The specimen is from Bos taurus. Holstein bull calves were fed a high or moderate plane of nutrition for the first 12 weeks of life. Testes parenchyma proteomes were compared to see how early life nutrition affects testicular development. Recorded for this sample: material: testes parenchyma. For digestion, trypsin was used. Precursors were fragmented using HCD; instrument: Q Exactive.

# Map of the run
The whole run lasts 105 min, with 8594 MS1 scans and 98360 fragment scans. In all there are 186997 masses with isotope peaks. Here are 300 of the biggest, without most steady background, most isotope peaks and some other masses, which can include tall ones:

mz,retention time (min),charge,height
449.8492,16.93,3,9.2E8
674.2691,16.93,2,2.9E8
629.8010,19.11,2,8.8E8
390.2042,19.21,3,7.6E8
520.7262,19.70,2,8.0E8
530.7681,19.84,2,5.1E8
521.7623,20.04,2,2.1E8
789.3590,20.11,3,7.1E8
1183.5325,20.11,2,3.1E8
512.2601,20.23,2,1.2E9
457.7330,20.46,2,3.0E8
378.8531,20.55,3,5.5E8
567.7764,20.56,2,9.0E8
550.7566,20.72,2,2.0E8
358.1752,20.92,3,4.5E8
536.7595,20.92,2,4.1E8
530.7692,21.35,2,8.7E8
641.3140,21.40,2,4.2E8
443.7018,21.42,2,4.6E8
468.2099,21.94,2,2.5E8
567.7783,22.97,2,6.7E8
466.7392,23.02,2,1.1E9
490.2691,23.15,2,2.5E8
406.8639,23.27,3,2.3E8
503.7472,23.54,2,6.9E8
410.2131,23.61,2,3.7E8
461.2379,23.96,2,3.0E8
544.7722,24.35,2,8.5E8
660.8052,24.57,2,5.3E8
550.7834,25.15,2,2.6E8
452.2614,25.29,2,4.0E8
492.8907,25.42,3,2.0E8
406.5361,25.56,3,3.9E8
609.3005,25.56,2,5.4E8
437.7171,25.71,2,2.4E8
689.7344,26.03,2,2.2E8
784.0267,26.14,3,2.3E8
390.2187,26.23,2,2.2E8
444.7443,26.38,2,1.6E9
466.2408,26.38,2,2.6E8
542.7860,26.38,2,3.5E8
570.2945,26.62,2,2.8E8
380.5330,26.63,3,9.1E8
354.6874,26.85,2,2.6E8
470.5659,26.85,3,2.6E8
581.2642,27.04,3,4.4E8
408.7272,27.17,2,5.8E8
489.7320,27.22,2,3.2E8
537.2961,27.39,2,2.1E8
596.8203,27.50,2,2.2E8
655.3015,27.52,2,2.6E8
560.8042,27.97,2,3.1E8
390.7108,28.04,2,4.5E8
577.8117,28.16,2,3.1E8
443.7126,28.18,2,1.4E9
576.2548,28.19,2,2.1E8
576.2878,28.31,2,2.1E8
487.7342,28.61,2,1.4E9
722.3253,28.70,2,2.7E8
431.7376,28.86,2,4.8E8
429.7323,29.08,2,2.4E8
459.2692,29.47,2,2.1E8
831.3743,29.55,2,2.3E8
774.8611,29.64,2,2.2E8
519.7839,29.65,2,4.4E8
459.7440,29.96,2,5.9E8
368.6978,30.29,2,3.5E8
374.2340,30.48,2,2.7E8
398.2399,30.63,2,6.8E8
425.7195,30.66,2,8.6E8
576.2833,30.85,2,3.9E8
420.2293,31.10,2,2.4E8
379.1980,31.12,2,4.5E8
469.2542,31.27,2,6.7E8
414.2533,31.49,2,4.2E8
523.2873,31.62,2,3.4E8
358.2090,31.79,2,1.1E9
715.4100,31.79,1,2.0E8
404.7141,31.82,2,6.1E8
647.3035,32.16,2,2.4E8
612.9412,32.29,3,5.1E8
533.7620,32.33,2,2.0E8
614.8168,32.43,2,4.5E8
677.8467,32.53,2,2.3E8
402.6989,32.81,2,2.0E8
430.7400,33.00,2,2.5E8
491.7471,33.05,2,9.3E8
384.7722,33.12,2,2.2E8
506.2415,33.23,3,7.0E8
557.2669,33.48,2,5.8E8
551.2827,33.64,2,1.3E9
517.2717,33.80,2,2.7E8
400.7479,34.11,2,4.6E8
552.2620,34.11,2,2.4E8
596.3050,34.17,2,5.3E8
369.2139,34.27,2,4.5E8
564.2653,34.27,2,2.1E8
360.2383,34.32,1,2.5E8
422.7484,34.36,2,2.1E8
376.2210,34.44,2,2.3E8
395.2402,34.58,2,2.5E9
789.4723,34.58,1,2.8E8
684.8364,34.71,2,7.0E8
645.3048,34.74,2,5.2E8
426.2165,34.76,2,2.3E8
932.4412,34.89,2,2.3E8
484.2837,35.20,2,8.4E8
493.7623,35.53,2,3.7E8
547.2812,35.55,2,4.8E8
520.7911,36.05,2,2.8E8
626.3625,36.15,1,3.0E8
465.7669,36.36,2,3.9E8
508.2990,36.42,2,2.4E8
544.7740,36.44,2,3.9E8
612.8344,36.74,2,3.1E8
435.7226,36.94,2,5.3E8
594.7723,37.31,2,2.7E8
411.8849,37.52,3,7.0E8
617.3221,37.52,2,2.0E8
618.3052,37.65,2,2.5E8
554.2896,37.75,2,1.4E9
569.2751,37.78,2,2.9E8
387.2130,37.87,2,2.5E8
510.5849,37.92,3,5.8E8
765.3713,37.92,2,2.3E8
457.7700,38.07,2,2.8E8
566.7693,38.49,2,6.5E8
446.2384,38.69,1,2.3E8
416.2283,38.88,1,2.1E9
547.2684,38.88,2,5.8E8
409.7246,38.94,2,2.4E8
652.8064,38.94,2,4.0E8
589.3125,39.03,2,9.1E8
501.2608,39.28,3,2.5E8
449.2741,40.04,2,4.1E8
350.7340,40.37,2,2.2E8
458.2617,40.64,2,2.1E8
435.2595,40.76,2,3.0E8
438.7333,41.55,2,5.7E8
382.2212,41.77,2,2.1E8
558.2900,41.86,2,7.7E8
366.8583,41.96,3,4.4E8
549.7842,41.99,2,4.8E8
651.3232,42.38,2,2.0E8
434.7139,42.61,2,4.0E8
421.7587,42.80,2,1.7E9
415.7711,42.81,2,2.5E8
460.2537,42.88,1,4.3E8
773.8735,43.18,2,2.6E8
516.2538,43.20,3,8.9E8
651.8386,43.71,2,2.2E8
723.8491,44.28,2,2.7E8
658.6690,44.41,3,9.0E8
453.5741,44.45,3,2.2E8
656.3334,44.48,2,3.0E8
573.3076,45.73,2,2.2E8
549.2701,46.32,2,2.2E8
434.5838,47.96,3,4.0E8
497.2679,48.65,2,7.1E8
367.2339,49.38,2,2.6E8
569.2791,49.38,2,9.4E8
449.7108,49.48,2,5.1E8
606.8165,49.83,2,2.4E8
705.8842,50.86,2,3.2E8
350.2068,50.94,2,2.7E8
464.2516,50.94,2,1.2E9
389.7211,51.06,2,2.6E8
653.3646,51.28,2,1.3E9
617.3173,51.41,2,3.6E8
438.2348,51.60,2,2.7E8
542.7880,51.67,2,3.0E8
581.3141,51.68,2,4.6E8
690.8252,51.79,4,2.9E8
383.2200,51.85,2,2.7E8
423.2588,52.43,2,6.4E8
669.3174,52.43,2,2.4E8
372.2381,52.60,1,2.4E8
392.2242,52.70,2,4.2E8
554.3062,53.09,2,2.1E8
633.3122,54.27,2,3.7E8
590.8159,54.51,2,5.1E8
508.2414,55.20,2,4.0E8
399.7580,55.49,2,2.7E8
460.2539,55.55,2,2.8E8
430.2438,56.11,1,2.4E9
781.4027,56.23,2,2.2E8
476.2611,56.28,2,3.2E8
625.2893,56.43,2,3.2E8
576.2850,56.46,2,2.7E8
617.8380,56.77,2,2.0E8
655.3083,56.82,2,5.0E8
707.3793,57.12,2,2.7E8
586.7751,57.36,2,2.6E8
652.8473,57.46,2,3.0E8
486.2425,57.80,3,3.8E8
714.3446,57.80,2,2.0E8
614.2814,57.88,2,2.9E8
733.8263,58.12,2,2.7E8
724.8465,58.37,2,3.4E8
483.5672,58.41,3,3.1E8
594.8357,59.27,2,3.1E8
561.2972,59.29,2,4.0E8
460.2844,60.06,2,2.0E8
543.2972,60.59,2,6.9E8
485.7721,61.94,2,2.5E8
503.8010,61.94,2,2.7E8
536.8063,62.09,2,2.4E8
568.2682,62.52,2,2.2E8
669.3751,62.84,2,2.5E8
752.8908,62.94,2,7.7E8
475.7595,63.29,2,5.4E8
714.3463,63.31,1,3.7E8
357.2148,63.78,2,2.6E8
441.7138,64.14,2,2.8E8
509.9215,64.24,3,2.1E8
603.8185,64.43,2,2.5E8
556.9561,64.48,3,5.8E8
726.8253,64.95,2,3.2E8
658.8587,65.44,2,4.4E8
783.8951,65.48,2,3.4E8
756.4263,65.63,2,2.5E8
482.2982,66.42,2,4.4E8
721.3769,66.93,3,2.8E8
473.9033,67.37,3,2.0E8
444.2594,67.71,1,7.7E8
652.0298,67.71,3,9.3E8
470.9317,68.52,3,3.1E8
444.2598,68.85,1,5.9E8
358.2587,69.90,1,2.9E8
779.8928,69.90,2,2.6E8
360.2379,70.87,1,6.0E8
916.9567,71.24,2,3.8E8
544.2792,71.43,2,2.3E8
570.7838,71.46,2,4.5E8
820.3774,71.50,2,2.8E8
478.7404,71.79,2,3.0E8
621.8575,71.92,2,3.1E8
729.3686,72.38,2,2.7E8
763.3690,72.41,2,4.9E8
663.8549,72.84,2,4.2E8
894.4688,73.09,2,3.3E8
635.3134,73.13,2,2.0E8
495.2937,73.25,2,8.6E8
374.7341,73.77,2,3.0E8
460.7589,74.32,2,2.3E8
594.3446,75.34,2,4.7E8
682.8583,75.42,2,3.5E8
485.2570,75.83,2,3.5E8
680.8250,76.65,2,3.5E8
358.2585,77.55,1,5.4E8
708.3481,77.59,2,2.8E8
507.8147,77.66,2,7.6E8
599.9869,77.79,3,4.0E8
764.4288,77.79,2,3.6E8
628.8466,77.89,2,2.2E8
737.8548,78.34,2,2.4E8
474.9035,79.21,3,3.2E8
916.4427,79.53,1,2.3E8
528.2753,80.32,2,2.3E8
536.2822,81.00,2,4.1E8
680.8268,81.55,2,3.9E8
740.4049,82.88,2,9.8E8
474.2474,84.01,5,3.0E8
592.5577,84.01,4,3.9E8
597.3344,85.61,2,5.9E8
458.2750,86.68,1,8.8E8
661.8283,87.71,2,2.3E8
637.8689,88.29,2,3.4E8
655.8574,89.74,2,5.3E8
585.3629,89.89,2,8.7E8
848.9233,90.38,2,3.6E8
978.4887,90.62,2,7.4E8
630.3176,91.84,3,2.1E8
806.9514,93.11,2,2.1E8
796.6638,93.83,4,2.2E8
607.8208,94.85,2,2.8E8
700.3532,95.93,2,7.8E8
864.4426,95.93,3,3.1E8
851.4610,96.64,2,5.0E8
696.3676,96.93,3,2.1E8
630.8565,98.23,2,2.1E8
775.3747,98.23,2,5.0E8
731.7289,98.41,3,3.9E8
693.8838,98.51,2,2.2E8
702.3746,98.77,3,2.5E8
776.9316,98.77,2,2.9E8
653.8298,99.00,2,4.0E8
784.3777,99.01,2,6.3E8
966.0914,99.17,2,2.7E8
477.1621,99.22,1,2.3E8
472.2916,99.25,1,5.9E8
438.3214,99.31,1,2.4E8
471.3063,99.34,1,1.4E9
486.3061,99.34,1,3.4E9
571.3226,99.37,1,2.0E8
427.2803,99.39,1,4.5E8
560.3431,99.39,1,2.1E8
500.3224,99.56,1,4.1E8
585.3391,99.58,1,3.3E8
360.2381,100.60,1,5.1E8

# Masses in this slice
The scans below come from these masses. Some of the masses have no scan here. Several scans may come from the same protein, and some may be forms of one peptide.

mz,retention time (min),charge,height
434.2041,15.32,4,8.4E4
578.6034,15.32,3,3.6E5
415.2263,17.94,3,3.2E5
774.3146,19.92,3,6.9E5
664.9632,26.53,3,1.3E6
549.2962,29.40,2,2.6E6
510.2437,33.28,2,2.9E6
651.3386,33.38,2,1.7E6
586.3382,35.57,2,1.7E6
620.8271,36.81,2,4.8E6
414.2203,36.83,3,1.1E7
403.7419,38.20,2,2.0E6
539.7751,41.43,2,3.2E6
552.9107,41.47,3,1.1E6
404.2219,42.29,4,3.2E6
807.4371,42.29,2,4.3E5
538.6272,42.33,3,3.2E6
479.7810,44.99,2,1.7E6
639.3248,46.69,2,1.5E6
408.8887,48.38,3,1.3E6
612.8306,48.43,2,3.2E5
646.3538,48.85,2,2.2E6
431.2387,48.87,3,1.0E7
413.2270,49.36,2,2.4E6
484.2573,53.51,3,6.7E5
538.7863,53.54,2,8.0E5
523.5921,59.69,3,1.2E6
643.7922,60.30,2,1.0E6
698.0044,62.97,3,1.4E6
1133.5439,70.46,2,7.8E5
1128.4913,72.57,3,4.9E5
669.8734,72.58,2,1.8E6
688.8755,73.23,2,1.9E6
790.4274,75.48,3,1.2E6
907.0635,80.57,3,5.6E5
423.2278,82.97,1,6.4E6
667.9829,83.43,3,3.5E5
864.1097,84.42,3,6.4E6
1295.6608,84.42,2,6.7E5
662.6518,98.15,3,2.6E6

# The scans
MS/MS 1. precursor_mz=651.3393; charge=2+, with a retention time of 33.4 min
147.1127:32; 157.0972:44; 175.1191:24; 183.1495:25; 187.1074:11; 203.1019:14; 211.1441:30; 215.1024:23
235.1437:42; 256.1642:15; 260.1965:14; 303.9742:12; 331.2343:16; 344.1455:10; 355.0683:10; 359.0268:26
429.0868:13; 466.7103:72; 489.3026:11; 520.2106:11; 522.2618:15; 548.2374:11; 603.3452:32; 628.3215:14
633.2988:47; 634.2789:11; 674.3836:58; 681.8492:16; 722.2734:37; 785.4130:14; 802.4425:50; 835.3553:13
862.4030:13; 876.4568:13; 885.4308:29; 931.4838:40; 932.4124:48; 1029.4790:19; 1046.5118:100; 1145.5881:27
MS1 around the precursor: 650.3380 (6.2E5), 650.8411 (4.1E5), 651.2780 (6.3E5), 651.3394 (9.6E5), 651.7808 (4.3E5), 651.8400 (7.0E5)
Peptide: GVVDEQANSAALK
Match confidence: high, 99%
Matched peaks: y1 at 147.11, y2 at 260.20, y3 at 331.23, y5 at 489.30, y6 at 603.35, y7 at 674.38, y8 at 802.44, y9 at 931.48, y10 at 1046.51, y11 at 1145.59, b2 at 157.10, b3 at 256.16, y8-NH3 at 785.41, y10-NH3 at 1029.48, int VD-CO at 187.11, int VD at 215.10, int VDE at 344.15

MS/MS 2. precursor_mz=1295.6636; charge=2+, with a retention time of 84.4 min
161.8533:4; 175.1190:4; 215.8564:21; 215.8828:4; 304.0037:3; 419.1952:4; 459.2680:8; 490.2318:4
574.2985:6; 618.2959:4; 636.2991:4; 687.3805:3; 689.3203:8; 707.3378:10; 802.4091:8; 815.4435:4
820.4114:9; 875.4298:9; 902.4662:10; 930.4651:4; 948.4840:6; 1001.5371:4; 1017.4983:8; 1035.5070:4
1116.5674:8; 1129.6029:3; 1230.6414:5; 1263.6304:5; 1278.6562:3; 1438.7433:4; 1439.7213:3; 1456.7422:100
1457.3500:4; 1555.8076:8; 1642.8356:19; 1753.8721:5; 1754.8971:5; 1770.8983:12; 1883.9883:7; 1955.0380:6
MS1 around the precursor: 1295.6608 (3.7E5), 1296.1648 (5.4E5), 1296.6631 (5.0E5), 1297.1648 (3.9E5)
Peptide: TATYAQALQSVPETQVSQLDNGLR
Match confidence: high, 99%
Matched peaks: y1 at 175.12, y4 at 459.27, y5 at 574.30, y6 at 687.38, y7 at 815.44, y8 at 902.47, y9 at 1001.54, y10 at 1129.60, y11 at 1230.64, y13 at 1456.74, y14 at 1555.81, y15 at 1642.84, y16 at 1770.90, y17 at 1883.99, y18 at 1955.04, b6 at 636.30, b7 at 707.34, b8 at 820.41, b9 at 948.48, b10 at 1035.51, y13-H2O at 1438.74, y13-NH3 at 1439.72, y16-NH3 at 1753.87, b4-H2O at 419.20, b5-H2O at 490.23, b6-H2O at 618.30, b7-H2O at 689.32, b8-H2O at 802.41, b9-H2O at 930.47, b10-H2O at 1017.50, b11-H2O at 1116.57

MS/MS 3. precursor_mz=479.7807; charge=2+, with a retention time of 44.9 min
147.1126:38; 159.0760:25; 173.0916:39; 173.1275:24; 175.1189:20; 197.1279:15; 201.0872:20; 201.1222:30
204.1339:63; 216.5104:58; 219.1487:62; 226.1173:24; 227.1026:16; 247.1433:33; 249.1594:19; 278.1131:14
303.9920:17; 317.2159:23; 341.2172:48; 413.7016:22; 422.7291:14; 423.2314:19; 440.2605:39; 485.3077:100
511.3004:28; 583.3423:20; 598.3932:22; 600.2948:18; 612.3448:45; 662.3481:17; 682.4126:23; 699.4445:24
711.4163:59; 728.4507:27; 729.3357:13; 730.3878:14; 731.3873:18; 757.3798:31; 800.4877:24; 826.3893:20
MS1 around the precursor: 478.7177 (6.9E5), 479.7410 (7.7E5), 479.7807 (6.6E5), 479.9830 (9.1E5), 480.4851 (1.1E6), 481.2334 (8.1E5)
Peptide: SATTLPQLK
Match confidence: fairly high, 90%
Matched peaks: y1 at 147.11, y4 at 485.31, y5 at 598.39, y6 at 699.44, y7 at 800.49, b2 at 159.08, y6-NH3 at 682.41, y6-H2O^2 at 341.22
Probable second peptide in the scan: FVVTAPPAR (2+), giving y1 at 175.12, b2 at 247.14, y4 at 440.26, y5 at 511.30, y6 at 612.34, y7 at 711.42

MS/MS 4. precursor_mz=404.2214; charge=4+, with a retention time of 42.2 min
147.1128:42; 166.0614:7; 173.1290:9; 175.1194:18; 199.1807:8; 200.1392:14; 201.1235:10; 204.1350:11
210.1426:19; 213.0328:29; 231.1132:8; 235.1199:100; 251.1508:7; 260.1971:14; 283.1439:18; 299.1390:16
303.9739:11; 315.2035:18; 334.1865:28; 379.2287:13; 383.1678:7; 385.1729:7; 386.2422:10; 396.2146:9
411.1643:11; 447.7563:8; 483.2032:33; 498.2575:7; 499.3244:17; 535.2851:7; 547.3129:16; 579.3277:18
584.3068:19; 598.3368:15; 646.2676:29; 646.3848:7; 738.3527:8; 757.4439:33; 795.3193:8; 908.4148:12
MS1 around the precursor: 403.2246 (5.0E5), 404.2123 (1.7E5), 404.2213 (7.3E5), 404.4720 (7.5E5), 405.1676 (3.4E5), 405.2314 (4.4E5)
Peptide: PHVLSGEHPSAELIK
Match confidence: high, 99%
Matched peaks: y1 at 147.11, y2 at 260.20, y7 at 757.44, y7^2 at 379.23, y8^2 at 447.76, y11^2 at 584.31, b2 at 235.12, b3 at 334.19, int PSAE at 385.17, int SGEH at 411.16, int PSAEL at 498.26

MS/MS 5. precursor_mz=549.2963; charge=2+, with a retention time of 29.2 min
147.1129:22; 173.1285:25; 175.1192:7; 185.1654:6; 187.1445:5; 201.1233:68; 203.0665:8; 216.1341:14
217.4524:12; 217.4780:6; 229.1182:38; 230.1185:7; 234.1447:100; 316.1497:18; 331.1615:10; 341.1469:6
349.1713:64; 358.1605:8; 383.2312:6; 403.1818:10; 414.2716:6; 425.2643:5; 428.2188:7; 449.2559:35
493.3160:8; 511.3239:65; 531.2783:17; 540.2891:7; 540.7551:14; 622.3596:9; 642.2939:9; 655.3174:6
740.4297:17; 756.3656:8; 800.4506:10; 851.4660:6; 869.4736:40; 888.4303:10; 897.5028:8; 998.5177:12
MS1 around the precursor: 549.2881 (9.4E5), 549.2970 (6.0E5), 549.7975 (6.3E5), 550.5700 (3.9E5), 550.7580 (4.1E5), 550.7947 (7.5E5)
Peptide: VEETQPPGIK
Match confidence: high, 99%
Matched peaks: y1 at 147.11, y4 at 414.27, y5 at 511.32, y7 at 740.43, y8 at 869.47, y9 at 998.52, b2 at 229.12, b3 at 358.16, y6-NH3 at 622.36, y8-H2O at 851.47, a2 at 201.12, p-H2O^2 at 540.29

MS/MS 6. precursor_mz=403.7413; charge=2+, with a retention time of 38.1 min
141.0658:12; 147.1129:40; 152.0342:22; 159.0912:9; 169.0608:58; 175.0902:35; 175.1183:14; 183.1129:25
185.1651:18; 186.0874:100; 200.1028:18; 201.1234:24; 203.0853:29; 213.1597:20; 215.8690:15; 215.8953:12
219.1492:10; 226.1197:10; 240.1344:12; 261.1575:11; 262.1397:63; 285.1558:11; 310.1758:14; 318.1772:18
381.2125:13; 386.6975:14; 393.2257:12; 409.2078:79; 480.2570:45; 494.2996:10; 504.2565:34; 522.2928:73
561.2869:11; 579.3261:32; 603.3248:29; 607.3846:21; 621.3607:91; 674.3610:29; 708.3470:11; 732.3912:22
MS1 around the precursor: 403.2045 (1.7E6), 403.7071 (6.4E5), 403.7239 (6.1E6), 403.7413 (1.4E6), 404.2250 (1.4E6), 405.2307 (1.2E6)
Peptide: AQILAYK
Match confidence: fairly high, 90%
Matched peaks: y1 at 147.11, y2 at 310.18, y3 at 381.21, y4 at 494.30, y5 at 607.38, b2 at 200.10

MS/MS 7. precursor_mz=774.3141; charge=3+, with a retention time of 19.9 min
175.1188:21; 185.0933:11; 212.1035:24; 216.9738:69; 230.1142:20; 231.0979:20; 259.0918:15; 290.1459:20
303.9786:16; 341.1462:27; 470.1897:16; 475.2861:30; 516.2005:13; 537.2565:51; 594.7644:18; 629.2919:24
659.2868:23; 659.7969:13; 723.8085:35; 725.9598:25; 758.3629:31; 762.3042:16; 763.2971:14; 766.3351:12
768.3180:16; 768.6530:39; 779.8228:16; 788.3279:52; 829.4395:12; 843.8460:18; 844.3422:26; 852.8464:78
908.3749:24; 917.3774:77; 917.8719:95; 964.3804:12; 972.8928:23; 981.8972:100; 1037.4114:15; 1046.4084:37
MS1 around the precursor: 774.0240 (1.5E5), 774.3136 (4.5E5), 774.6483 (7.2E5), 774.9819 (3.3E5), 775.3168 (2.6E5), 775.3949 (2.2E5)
Peptide: AGTEEEEEEEDGNRETPEDR
Match confidence: high, 99%
Matched peaks: y1 at 175.12, y2 at 290.15, y9^2 at 537.26, y10^2 at 594.76, y11^2 at 659.29, y12^2 at 723.81, y13^2 at 788.33, y14^2 at 852.85, y15^2 at 917.38, y16^2 at 981.90, y17^2 at 1046.41, b3 at 230.11, y13-NH3^2 at 779.82, y14-H2O^2 at 843.85, y14-NH3^2 at 844.34, y15-H2O^2 at 908.37, y16-H2O^2 at 972.89, y17-H2O^2 at 1037.41, b3-H2O at 212.10, b4-H2O at 341.15, b5-H2O at 470.19, p-H2O^3 at 768.32, int TE at 231.10, int EE at 259.09, p-H2O^3 isotope at 768.65, y15^2 isotope at 917.87

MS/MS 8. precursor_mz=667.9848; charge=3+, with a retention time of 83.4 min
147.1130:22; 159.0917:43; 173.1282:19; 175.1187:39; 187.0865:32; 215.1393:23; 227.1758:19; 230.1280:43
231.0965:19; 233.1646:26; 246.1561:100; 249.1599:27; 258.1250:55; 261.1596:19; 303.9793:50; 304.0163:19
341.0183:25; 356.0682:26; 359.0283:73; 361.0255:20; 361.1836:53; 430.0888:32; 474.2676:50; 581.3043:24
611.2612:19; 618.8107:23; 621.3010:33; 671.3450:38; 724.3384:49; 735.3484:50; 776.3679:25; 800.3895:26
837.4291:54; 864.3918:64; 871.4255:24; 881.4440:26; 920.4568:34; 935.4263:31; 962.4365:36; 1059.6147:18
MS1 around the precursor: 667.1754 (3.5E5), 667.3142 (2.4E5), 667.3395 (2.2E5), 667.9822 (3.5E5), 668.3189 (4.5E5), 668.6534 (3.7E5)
Peptide: AWESHILTEAENM[+15.9949]LDAR
Match confidence: high, 99%
Matched peaks: y1 at 175.12, y2 at 246.16, y3 at 361.18, y4 at 474.27, y5 at 621.30, y6 at 735.35, y7 at 864.39, y8 at 935.43, b2 at 258.13, b5 at 611.26, b6 at 724.34, b7 at 837.43, y6-CH4SO at 671.35, y7-CH4SO at 800.39, y8-CH4SO at 871.43, b8-H2O at 920.46, a2 at 230.13, int LT at 215.14, int IL at 227.18, int TE at 231.10, imm W at 159.09

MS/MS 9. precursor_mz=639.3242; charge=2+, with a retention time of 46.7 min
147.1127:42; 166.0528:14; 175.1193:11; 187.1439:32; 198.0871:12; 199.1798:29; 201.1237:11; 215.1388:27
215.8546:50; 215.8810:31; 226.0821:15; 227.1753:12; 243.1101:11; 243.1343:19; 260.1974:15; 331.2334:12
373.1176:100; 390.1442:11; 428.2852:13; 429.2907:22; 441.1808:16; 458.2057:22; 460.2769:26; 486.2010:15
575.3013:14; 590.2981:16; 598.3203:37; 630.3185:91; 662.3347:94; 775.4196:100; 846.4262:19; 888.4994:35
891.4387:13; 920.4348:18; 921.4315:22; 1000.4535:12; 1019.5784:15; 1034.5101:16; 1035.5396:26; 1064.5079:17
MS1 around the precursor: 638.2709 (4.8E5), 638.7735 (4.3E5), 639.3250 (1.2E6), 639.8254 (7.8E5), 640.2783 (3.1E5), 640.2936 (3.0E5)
Peptide: QNM[+15.9949]ILSDEAIK
Match confidence: high, 99%
Matched peaks: y1 at 147.11, y2 at 260.20, y3 at 331.23, y4 at 460.28, y5 at 575.30, y6 at 662.33, y7 at 775.42, y8 at 888.50, y9 at 1035.54, b2 at 243.11, b3 at 390.14, b2-NH3 at 226.08, b3-NH3 at 373.12, b4-NH3 at 486.20, p-H2O^2 at 630.32, int IL-CO at 199.18, int LS at 201.12, int IL at 227.18

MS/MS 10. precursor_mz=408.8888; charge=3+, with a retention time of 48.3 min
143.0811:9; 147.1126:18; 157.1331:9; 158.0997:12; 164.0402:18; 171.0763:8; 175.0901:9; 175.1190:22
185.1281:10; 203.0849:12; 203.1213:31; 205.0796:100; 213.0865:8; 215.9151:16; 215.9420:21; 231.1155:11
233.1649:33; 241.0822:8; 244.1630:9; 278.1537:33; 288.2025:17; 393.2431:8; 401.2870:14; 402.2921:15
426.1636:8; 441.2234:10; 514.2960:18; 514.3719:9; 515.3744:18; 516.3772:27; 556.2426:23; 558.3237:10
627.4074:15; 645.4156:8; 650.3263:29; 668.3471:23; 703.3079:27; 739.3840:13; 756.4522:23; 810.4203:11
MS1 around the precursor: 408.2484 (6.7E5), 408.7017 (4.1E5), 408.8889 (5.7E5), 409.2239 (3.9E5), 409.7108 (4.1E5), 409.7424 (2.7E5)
Peptide: MVLAAAGGLEHR
Match confidence: high, 99%
Matched peaks: y1 at 175.12, y3 at 441.22, y6 at 668.35, y7 at 739.38, y8 at 810.42, b2 at 231.12, a2 at 203.12

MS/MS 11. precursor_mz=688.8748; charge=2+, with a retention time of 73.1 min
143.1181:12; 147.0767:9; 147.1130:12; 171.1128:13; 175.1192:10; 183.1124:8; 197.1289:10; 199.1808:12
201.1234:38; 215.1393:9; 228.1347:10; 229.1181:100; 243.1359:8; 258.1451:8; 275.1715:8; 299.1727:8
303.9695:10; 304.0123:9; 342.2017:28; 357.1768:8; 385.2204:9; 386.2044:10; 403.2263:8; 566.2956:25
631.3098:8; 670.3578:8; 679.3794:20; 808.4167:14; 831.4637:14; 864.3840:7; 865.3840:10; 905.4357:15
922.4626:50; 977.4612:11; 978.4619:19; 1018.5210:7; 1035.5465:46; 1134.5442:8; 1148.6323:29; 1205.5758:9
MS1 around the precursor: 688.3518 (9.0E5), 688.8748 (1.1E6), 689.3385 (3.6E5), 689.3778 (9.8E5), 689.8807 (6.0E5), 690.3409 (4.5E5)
Peptide: VEILNELYQQK
Match confidence: high, 99%
Matched peaks: y1 at 147.11, y2 at 275.17, y3 at 403.23, y4 at 566.30, y5 at 679.38, y6 at 808.42, y7 at 922.46, y8 at 1035.55, y9 at 1148.63, b2 at 229.12, b3 at 342.20, y2-NH3 at 258.15, y3-H2O at 385.22, y3-NH3 at 386.20, y7-NH3 at 905.44, y8-NH3 at 1018.52, a2 at 201.12, int EI-CO at 215.14, int LN at 228.13, int EI at 243.14, int LNE at 357.18

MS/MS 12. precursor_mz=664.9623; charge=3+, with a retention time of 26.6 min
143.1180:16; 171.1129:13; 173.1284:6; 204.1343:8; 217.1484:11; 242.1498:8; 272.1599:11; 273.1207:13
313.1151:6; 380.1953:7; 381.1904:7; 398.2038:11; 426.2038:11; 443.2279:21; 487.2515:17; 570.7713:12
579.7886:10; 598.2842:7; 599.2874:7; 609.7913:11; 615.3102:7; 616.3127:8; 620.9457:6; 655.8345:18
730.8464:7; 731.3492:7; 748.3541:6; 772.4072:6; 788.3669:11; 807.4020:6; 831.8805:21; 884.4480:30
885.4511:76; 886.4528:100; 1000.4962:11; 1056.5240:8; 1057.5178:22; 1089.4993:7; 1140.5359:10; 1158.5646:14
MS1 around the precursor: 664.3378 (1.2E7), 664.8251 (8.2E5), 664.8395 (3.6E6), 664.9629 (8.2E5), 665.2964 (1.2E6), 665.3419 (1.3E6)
Peptide: GGSESDELANGEVGGDRSEK
Match confidence: fairly high, 90%
Matched peaks: y7 at 748.35, y12^2 at 609.79, y14^2 at 730.85, y15^2 at 788.37, y16^2 at 831.88, y5-H2O at 616.31, b4-H2O at 313.12, y14^2 isotope at 731.35

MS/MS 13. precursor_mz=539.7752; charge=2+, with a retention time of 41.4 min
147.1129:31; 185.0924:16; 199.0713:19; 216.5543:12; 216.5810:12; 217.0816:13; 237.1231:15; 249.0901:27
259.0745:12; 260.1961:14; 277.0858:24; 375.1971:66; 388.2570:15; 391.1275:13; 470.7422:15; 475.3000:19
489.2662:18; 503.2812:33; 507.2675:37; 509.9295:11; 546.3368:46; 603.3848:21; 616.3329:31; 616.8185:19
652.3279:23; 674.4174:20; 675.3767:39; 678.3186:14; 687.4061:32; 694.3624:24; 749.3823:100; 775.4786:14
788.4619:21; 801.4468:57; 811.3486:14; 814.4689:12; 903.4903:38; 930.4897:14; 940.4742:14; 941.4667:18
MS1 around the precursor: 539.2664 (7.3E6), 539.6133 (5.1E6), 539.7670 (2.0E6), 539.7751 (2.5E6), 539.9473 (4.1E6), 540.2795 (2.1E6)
Peptide: ESLPYNVEK
Match confidence: high, 99%
Matched peaks: y1 at 147.11, y4 at 489.27, y5 at 652.33, y6 at 749.38, y6^2 at 375.20, b2 at 217.08, b2-H2O at 199.07

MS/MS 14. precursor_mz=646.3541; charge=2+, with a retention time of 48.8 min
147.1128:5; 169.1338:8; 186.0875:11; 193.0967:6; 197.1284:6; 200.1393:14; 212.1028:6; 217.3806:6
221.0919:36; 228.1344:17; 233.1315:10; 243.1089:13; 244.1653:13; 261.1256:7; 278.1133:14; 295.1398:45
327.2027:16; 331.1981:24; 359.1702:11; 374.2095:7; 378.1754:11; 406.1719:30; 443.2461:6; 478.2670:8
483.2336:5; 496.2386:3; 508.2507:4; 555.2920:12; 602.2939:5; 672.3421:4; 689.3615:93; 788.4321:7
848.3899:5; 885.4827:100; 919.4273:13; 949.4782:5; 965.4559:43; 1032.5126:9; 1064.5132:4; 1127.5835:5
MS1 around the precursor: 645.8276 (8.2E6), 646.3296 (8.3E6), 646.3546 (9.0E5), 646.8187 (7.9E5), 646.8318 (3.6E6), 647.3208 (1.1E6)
Peptide: AADHLVNVEVPK
Match confidence: fairly high, 90%
Matched peaks: y1 at 147.11, y2 at 244.17, b5 at 508.25, b9 at 949.48, b11-H2O at 1127.58
Probable second peptide in the scan: YGGQPVPNFPSK (2+), giving b2 at 221.09, b3 at 278.11, y3 at 331.20, b4 at 406.17, y4 at 478.27, b6 at 602.29, y6 at 689.36, y7 at 788.43, y8 at 885.48

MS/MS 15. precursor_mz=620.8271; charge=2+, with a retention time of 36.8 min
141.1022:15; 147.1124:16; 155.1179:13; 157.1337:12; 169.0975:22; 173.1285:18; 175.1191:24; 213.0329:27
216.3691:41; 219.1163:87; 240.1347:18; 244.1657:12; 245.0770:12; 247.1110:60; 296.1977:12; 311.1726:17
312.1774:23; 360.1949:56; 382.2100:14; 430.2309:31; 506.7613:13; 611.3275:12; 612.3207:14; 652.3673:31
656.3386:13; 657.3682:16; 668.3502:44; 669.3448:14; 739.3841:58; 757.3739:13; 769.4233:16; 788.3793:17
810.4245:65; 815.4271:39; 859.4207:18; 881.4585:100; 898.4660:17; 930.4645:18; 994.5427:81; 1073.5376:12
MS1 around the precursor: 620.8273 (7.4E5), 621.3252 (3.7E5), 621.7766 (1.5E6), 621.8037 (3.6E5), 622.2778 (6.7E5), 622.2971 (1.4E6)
Compared with scan 10, the neutral mass is about 16.00 Da heavier. Recurring here: scan 10's y1, y6, y7 and y8. Shifted by that mass: scan 10's b2 to 247.11.
Peptide: M[+15.9949]VLAAAGGLEHR
Match confidence: high, 99%
Matched peaks: y1 at 175.12, y2 at 312.18, y5 at 611.33, y6 at 668.35, y7 at 739.38, y8 at 810.42, y9 at 881.46, y10 at 994.54, b2 at 247.11, b3 at 360.19, b3-CH4SO at 296.20, b8-H2O at 669.34, a2 at 219.12

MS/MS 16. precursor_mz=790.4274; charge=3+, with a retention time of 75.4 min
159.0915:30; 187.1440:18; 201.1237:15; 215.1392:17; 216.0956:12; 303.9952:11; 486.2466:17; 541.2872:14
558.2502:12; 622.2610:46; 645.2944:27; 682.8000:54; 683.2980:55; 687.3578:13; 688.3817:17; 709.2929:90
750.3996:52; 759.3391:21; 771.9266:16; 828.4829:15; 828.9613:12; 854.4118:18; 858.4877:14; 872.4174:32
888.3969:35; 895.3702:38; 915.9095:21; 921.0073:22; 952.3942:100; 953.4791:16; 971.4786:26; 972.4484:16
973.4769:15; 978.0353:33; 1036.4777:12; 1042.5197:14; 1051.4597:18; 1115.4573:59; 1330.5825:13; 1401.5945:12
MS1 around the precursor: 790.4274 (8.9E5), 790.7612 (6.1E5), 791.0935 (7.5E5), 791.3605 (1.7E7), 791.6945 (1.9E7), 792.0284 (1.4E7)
Peptide: IDSVNGQITTIAVLDRESPNVK
Match confidence: low, 60%
Other possibilities: none of these [low, 40%]
Matched peaks: y14^2 at 771.93, y15^2 at 828.48, y17^2 at 921.01, y18^2 at 978.04, a2 at 201.12
Probable second peptide in the scan: LTESPC[+57.0215]ALVASQYGWSGNM[+15.9949]ER (3+), giving b2 at 215.14, y5 at 622.26, y6 at 709.29, b7 at 759.34, b8 at 872.42, y7 at 895.37, y8 at 952.39, b10 at 1042.52, y9 at 1115.46, y12 at 1401.59

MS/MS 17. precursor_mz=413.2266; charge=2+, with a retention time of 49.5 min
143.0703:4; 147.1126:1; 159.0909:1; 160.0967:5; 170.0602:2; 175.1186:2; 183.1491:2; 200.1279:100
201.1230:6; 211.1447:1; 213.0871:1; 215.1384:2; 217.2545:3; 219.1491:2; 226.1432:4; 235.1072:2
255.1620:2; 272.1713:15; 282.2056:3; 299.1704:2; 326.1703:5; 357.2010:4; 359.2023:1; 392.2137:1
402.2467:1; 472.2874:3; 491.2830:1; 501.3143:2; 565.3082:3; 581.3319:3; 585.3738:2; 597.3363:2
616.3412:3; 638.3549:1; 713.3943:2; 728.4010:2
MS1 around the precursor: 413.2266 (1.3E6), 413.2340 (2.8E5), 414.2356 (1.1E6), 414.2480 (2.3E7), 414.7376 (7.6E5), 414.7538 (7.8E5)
Peptide: DLPLDPR
Match confidence: fairly high, 95%
Matched peaks: y1 at 175.12, y2 at 272.17, y5 at 597.34, y5^2 at 299.17, b3 at 326.17, a2 at 201.12
Probable second peptide in the scan: LPDVLNR (2+), giving b2 at 211.14, y3 at 402.25, y4 at 501.31, y5 at 616.34, y6 at 713.39

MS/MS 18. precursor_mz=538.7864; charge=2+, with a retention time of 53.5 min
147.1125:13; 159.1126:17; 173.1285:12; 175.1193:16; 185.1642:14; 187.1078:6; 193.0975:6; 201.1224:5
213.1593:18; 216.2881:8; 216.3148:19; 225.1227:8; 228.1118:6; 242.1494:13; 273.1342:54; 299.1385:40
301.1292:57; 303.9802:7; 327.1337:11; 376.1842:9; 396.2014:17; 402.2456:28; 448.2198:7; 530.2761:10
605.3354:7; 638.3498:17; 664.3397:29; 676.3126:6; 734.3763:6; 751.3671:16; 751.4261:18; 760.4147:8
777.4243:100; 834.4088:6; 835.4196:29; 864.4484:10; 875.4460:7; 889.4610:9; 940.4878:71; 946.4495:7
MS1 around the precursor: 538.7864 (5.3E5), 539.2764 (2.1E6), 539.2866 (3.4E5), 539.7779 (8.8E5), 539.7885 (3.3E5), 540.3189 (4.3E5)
Peptide: LQTELDMVK
Match confidence: fairly high, 90%
Matched peaks: y1 at 147.11, y5 at 605.34, y6 at 734.38, y7 at 835.42, b2 at 242.15, y8-NH3 at 946.45, b2-NH3 at 225.12, p-NH3^2 at 530.28
Probable second peptide in the scan: HYLFDVQR (2+), giving y1 at 175.12, b2 at 301.13, y3 at 402.25, y5 at 664.34, b5 at 676.31, y6 at 777.42, y7 at 940.49

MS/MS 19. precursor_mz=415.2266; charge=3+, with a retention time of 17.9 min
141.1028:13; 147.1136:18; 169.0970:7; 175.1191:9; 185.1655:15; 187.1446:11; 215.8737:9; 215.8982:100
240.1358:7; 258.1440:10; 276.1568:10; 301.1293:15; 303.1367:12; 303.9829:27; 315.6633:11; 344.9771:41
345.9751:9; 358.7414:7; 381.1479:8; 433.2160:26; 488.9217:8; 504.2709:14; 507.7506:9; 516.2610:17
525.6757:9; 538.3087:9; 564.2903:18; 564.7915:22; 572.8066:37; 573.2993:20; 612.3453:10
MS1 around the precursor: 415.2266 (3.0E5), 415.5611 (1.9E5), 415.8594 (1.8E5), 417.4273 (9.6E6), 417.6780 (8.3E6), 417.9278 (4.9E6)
Peptide: VLRNEQEVEK
Match confidence: high, 99%
Matched peaks: y1 at 147.11, y2 at 276.16, y4 at 504.27, y8^2 at 516.26, y9^2 at 572.81, b5 at 612.35, y2-H2O at 258.14, y8-NH3^2 at 507.75, y9-NH3^2 at 564.29, a2 at 185.17, y9-NH3^2 isotope at 564.79

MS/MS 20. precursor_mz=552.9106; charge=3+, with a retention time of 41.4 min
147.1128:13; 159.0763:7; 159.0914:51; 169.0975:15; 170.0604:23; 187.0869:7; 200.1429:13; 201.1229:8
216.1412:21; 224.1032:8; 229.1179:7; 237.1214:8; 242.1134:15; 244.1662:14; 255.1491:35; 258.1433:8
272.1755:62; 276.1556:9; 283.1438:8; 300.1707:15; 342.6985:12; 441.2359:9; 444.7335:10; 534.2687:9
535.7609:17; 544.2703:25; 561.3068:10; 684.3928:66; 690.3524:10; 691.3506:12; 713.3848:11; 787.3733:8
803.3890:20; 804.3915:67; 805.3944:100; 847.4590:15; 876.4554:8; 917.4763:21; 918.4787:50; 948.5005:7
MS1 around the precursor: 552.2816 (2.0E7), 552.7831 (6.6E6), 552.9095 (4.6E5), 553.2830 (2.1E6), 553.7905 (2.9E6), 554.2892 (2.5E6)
Peptide: ADSDDDPEVGAGLHMK
Match confidence: low, 60%
Other possibilities: none of these [low, 40%]
Matched peaks: y1 at 147.11, y7 at 713.38, a2 at 159.08

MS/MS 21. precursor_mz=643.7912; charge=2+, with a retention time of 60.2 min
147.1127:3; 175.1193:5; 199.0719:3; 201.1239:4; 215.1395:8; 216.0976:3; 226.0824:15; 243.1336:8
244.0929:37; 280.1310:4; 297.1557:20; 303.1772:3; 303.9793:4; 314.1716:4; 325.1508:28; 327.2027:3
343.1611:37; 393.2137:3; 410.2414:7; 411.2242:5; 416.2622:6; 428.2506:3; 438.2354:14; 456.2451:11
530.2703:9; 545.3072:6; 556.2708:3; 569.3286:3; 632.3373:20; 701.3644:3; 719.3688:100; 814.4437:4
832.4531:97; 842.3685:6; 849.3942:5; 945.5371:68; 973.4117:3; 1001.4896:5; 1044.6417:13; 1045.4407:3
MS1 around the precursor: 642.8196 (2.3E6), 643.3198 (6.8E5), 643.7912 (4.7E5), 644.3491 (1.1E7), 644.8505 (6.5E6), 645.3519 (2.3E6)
Peptide: LEAMFQDMSSK
Match confidence: fairly high, 90%
Matched peaks: y1 at 147.11, y7 at 842.37, y8 at 973.41, b2 at 243.13, b3 at 314.17, a2 at 215.14

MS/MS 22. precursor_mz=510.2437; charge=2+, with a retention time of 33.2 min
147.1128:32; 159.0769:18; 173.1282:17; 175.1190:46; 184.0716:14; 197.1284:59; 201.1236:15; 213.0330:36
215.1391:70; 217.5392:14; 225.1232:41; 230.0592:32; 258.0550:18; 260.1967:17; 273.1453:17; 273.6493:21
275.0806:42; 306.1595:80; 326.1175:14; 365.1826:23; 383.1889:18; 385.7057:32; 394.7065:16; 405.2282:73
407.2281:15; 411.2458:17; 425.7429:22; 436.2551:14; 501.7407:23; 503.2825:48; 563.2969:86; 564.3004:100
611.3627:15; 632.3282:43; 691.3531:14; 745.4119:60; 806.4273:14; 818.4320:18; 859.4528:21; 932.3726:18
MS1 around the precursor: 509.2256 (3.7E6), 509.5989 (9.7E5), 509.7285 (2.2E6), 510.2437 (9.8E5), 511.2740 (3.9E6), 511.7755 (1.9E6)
Peptide: C[+57.0215]NLEDQIK
Match confidence: high, 99%
Matched peaks: y1 at 147.11, y2 at 260.20, y4 at 503.28, y5 at 632.33, y6 at 745.41, y7 at 859.45, b2 at 275.08, b2-NH3 at 258.06

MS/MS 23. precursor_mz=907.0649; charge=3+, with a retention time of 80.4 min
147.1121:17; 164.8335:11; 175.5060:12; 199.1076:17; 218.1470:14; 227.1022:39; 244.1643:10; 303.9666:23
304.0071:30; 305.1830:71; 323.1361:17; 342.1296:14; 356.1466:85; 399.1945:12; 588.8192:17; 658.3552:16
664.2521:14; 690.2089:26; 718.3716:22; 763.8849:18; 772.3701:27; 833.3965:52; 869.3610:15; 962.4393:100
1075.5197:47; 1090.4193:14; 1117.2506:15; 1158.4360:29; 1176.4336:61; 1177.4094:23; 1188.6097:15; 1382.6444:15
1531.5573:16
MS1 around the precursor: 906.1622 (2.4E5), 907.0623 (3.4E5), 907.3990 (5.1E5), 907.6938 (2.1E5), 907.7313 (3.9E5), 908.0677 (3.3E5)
Peptide: EPNPEDEDYSPEELLEDENAVSAK
Match confidence: fairly high, 90%
Matched peaks: y1 at 147.11, y2 at 218.15, y3 at 305.18, y7 at 718.37, y8 at 833.40, y9 at 962.44, y10 at 1075.52, y11 at 1188.61, y14^2 at 772.37, b2 at 227.10, b10 at 1176.43, b13 at 1531.56, b3-H2O at 323.14, b6-H2O at 664.25, b10-H2O at 1158.44, a2 at 199.11, int PED at 342.13, int PEE at 356.15

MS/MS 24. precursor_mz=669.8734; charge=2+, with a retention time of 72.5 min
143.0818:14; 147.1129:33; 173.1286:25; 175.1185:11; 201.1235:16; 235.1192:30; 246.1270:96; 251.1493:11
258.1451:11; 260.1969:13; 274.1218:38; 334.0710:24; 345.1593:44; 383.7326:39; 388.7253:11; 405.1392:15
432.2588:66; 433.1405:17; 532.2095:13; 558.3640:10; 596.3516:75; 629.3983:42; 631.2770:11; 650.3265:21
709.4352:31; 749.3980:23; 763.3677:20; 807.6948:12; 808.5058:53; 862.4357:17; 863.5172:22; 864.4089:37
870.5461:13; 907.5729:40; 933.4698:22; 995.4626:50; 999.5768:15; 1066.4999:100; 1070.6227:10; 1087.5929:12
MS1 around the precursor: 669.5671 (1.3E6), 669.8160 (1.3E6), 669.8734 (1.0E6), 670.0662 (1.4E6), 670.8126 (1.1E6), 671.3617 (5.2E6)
Peptide: GPNAEQLQQLLK
Match confidence: fairly high, 90%
Matched peaks: y1 at 147.11, y2 at 260.20, y5 at 629.40, y7 at 870.55, y8 at 999.58, y9 at 1070.62
Probable second peptide in the scan: C[+57.0215]LAMDVQAFER (2+), giving y1 at 175.12, b2 at 274.12, b3 at 345.16, y5 at 650.33, y6 at 749.40, y8 at 995.46, y9 at 1066.50

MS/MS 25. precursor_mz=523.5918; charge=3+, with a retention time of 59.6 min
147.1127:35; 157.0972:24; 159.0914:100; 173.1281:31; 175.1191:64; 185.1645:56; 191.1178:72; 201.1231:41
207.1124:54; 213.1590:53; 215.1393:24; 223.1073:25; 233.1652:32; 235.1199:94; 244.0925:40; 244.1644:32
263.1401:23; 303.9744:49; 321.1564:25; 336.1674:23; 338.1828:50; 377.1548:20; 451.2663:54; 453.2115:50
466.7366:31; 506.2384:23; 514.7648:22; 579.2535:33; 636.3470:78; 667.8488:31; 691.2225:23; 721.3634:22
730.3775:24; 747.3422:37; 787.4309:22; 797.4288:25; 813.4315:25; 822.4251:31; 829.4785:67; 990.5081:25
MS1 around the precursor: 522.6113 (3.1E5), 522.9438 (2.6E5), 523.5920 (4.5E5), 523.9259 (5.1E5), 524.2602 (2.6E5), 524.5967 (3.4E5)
Peptide: DQPHTPAWNAIYR
Match confidence: high, 99%
Matched peaks: y1 at 175.12, y2 at 338.18, y3 at 451.27, y5 at 636.35, y6 at 822.43, y8 at 990.51, b2 at 244.09, b5 at 579.25, b7 at 747.34, y2-NH3 at 321.16, int PHT at 336.17, imm W at 159.09

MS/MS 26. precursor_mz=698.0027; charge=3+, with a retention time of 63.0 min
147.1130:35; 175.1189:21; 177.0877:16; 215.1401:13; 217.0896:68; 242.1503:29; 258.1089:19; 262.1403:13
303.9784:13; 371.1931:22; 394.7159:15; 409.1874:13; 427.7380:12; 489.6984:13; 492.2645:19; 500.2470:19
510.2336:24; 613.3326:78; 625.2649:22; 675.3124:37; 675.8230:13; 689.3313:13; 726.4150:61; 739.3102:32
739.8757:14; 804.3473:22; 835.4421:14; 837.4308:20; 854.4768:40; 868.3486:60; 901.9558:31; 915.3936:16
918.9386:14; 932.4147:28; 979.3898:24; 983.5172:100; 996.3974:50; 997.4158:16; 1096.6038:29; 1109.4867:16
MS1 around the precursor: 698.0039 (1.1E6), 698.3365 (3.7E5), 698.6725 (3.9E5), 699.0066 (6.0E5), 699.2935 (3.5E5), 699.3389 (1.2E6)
Peptide: ERDVILQELQENDTSM[+15.9949]R
Match confidence: high, 99%
Matched peaks: y1 at 175.12, y3 at 409.19, y4 at 510.23, y5 at 625.26, y6 at 739.31, y7 at 868.35, y8 at 996.40, y9 at 1109.49, b4 at 500.25, b5 at 613.33, b6 at 726.42, b7 at 854.48, b7^2 at 427.74, b8 at 983.52, b8^2 at 492.26, b9 at 1096.60, y7-CH4SO at 804.35, y8-CH4SO at 932.41, y8-NH3 at 979.39, y8-H2O^2 at 489.70, int LQ at 242.15, int QE at 258.11, int LQE at 371.19

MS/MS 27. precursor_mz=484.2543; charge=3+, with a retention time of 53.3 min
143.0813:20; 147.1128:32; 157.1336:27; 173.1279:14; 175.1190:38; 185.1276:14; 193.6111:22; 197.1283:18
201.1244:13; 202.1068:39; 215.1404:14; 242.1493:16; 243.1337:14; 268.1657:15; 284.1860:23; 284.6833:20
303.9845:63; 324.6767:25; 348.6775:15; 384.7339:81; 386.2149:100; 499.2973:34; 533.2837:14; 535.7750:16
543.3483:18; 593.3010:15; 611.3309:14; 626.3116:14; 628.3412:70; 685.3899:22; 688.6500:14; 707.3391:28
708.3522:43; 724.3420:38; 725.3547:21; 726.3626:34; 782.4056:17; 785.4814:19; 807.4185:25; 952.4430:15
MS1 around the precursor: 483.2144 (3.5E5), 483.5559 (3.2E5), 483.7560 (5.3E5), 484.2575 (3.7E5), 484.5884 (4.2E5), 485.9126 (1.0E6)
Peptide: LLHDNMVEIPNR
Match confidence: high, 99%
Matched peaks: y1 at 175.12, y3 at 386.21, y3^2 at 193.61, y4 at 499.30, y5 at 628.34, b5 at 593.30, b6 at 724.34, b8 at 952.44

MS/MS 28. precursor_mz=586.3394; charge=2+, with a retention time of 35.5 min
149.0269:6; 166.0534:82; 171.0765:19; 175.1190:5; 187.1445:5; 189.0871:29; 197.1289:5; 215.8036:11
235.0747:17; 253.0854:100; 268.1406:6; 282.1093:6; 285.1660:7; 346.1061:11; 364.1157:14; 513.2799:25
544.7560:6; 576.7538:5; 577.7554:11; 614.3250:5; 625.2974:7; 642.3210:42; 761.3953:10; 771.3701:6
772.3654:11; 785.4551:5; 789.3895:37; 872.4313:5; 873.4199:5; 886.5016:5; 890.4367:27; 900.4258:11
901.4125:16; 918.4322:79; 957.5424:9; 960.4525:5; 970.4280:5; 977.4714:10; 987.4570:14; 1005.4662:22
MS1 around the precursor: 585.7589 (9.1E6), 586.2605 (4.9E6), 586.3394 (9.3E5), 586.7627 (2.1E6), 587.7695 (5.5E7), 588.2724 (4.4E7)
Peptide: LTATGQVASPVK
Match confidence: fairly high, 90%
Matched peaks: y8 at 785.46, y9 at 886.50, y10 at 957.54, b2-H2O at 197.13, a2 at 187.14
Probable second peptide in the scan: QRIDEFESM[+15.9949] (2+), giving y1 at 166.05, y2 at 253.09, b2 at 285.17, b4 at 513.28, b5 at 642.32, b6 at 789.39, b7 at 918.43, b8 at 1005.47

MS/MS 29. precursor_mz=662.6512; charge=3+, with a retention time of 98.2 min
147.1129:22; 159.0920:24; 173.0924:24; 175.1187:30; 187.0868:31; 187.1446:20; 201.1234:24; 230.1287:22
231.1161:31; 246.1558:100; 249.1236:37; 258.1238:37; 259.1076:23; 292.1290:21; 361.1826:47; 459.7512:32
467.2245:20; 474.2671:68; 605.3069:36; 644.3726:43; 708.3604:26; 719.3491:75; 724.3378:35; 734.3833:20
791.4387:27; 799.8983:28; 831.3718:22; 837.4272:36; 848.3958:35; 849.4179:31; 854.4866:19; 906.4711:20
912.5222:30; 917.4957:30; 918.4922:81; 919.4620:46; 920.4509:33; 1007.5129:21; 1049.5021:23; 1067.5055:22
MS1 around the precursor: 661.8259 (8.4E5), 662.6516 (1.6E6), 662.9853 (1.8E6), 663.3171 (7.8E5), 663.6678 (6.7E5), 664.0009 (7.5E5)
Against scan 8, this peptide measures about 16.00 Da lighter. Recurring here: that scan's b2, b6, b7, y1, y2, y3 and y4. Shifted by that mass: that scan's y5 to 605.31, y6 to 719.35, y7 to 848.40.
Peptide: AWESHILTEAENMLDAR
Match confidence: high, 99%
Matched peaks: y1 at 175.12, y2 at 246.16, y3 at 361.18, y4 at 474.27, y5 at 605.31, y6 at 719.35, y7 at 848.40, b2 at 258.12, b6 at 724.34, b7 at 837.43, b9 at 1067.51, y7-NH3 at 831.37, b9-H2O at 1049.50, a2 at 230.13, int ESHI at 467.22, imm W at 159.09

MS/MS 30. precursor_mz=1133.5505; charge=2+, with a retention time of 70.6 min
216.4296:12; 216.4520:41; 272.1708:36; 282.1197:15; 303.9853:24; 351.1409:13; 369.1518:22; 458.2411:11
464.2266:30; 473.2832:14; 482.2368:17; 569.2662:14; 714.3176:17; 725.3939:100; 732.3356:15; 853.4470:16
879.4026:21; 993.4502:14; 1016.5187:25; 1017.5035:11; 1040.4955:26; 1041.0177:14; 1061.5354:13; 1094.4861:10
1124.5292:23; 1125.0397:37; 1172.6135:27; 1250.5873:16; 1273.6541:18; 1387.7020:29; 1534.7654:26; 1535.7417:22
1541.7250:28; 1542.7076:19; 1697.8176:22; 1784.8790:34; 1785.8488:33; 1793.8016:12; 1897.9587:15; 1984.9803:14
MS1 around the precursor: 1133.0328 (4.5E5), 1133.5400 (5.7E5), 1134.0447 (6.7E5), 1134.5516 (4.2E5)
Peptide: DSNGARMLTLITEQFMADPR
Match confidence: fairly high, 90%
Matched peaks: y2 at 272.17, y4 at 458.24, y8 at 993.45, y9 at 1094.49, y13 at 1534.77, b11 at 1172.61, b12 at 1273.65, p-H2O^2 at 1124.53, p-NH3^2 at 1125.04

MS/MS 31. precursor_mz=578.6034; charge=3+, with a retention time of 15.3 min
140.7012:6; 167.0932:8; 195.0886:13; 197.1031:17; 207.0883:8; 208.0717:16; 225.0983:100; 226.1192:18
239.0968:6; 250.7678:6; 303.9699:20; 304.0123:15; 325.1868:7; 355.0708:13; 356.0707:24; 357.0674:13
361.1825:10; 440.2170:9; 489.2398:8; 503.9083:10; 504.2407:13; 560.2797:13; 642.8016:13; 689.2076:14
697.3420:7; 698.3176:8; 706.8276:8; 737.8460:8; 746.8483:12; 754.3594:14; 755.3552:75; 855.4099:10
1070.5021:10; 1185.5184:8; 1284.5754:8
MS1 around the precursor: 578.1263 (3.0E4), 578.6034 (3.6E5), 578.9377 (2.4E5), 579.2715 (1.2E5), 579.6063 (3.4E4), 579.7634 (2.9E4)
Peptide: SHPQVN[+0.9840]SQTGHAQGER
Match confidence: fairly high, 90%
Other possibilities: SHPQVNSQ[+0.9840]TGHAQGER [very low, 5%]
These differ only in where the modification sits.
Matched peaks for the first candidate: y3 at 361.18, y4 at 489.24, y5 at 560.28, y6 at 697.34, y7 at 754.36, y8 at 855.41, y10 at 1070.50, y11 at 1185.52, y12 at 1284.58, y12^2 at 642.80, y13^2 at 706.83, y14^2 at 755.36, y14^3 at 503.91, b2 at 225.10, y13-NH3^2 at 698.32, y14-NH3^2 at 746.85, b2-H2O at 207.09, a2 at 197.10, int GH-CO at 167.09, int GH at 195.09, int PQ at 226.12, int PQV at 325.19, int PQVN[+0.9840] at 440.22, y14^3 isotope at 504.24

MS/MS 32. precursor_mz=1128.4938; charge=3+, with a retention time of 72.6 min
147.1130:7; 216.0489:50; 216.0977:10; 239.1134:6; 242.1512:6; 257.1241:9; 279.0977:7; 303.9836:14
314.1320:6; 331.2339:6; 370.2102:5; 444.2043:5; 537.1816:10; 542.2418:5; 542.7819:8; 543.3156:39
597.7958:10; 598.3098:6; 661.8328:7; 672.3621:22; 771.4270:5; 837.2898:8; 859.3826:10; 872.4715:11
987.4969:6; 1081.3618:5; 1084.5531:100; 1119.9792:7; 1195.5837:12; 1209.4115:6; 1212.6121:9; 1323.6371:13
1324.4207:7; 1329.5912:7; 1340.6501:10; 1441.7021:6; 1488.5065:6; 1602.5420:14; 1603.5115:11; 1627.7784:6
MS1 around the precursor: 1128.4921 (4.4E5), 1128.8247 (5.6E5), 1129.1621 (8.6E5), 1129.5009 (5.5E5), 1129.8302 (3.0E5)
Peptide: YDEEGGGEEDQDYDLSQLQQPDTVEPDAIK
Match confidence: high, 99%
Matched peaks: y1 at 147.11, y3 at 331.23, y5 at 543.32, y6 at 672.36, y7 at 771.43, y8 at 872.47, y9 at 987.50, y10 at 1084.55, y10^2 at 542.78, y11 at 1212.61, y12 at 1340.65, b2 at 279.10, b4 at 537.18, b8 at 837.29, b10 at 1081.36, b11 at 1209.41, b14 at 1602.54, y11-NH3 at 1195.58, y11-H2O^2 at 597.80, y12-NH3 at 1323.64, y12-H2O^2 at 661.83, y23-H2O^2 at 1329.59, int SQ at 216.10, int QL at 242.15, int QQ at 257.12, int QLQ at 370.21

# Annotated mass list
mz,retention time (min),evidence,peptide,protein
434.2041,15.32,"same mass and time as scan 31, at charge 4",SHPQVN[+0.9840]SQTGHAQGER (site uncertain),MIA3
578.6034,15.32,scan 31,SHPQVN[+0.9840]SQTGHAQGER (site uncertain),MIA3
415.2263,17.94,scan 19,VLRNEQEVEK,LIG3
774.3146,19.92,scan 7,AGTEEEEEEEDGNRETPEDR,PSMG1
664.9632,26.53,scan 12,GGSESDELANGEVGGDRSEK,MIA3
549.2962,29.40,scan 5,VEETQPPGIK,MIA3
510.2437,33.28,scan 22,C[+57.0215]NLEDQIK,MIA3
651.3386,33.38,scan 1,GVVDEQANSAALK,PPP1R21
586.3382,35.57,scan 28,LTATGQVASPVK,LIG3
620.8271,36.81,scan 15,M[+15.9949]VLAAAGGLEHR,UQCRC1
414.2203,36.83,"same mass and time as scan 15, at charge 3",M[+15.9949]VLAAAGGLEHR,UQCRC1
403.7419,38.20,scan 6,AQILAYK,SMARCA2
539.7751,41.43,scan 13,ESLPYNVEK,MIA3
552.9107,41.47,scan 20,ADSDDDPEVGAGLHMK (uncertain),"MIA3, if the peptide is right"
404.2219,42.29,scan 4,PHVLSGEHPSAELIK,MIA3
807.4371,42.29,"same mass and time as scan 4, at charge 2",PHVLSGEHPSAELIK,MIA3
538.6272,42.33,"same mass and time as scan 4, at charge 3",PHVLSGEHPSAELIK,MIA3
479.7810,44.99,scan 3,SATTLPQLK,LIG3
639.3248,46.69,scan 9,QNM[+15.9949]ILSDEAIK,MIA3
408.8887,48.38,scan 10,MVLAAAGGLEHR,UQCRC1
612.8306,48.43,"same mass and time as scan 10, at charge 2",MVLAAAGGLEHR,UQCRC1
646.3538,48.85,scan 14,AADHLVNVEVPK,MIA3
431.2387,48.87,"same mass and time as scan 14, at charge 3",AADHLVNVEVPK,MIA3
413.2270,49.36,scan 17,DLPLDPR,MIA3
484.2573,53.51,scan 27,LLHDNMVEIPNR,LIG3
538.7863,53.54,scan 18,LQTELDMVK,LIG3
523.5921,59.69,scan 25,DQPHTPAWNAIYR,CDH2
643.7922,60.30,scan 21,LEAMFQDMSSK,MIA3
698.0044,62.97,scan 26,ERDVILQELQENDTSM[+15.9949]R,UQCRC1
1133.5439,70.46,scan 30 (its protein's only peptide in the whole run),DSNGARMLTLITEQFMADPR,ZSWIM6 (rests on one peptide)
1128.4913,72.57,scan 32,YDEEGGGEEDQDYDLSQLQQPDTVEPDAIK,CDH2
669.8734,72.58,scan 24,GPNAEQLQQLLK,PPP6R1
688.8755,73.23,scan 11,VEILNELYQQK,MIA3
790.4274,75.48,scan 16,IDSVNGQITTIAVLDRESPNVK (uncertain),"CDH2, if the peptide is right"
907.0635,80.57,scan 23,EPNPEDEDYSPEELLEDENAVSAK,MIA3
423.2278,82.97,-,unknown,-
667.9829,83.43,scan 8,AWESHILTEAENM[+15.9949]LDAR,MIA3
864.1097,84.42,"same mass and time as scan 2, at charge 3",TATYAQALQSVPETQVSQLDNGLR,UQCRC1
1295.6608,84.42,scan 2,TATYAQALQSVPETQVSQLDNGLR,UQCRC1
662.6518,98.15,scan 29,AWESHILTEAENMLDAR,MIA3

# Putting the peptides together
- Scans 2, 10, 15 and 26: 3 peptides of Cytochrome b-c1 complex subunit 1, mitochondrial (UQCRC1, P31800). These scans cover residues 35-58, 164-180 and 229-240 of its 480 residues.
- Scans 3, 18, 19, 27 and 28: 5 peptides of DNA ligase (LIG3, F1MQY1). These scans cover residues 201-212, 456-465, 618-629, 743-751 and 820-828 of its 1025 residues.
- Scans 4, 5, 8, 9, 11, 12, 13, 14, 17, 21, 22, 23, 29 and 31: 13 peptides of Transport and Golgi organization protein 1 homolog (MIA3, Q0VC16). These scans cover residues 209-224, 364-373, 434-445, 605-619, 712-735, 945-955, 962-970, 978-994, 1251-1261, 1424-1443, 1483-1490, 1517-1527 and 1824-1830 of its 1905 residues. Scan 20 may belong here too.
- Scans 25 and 32: 2 peptides of Cadherin-2 (CDH2, P19534). These scans cover residues 409-421 and 773-802 of its 906 residues. Scan 16 may belong here too.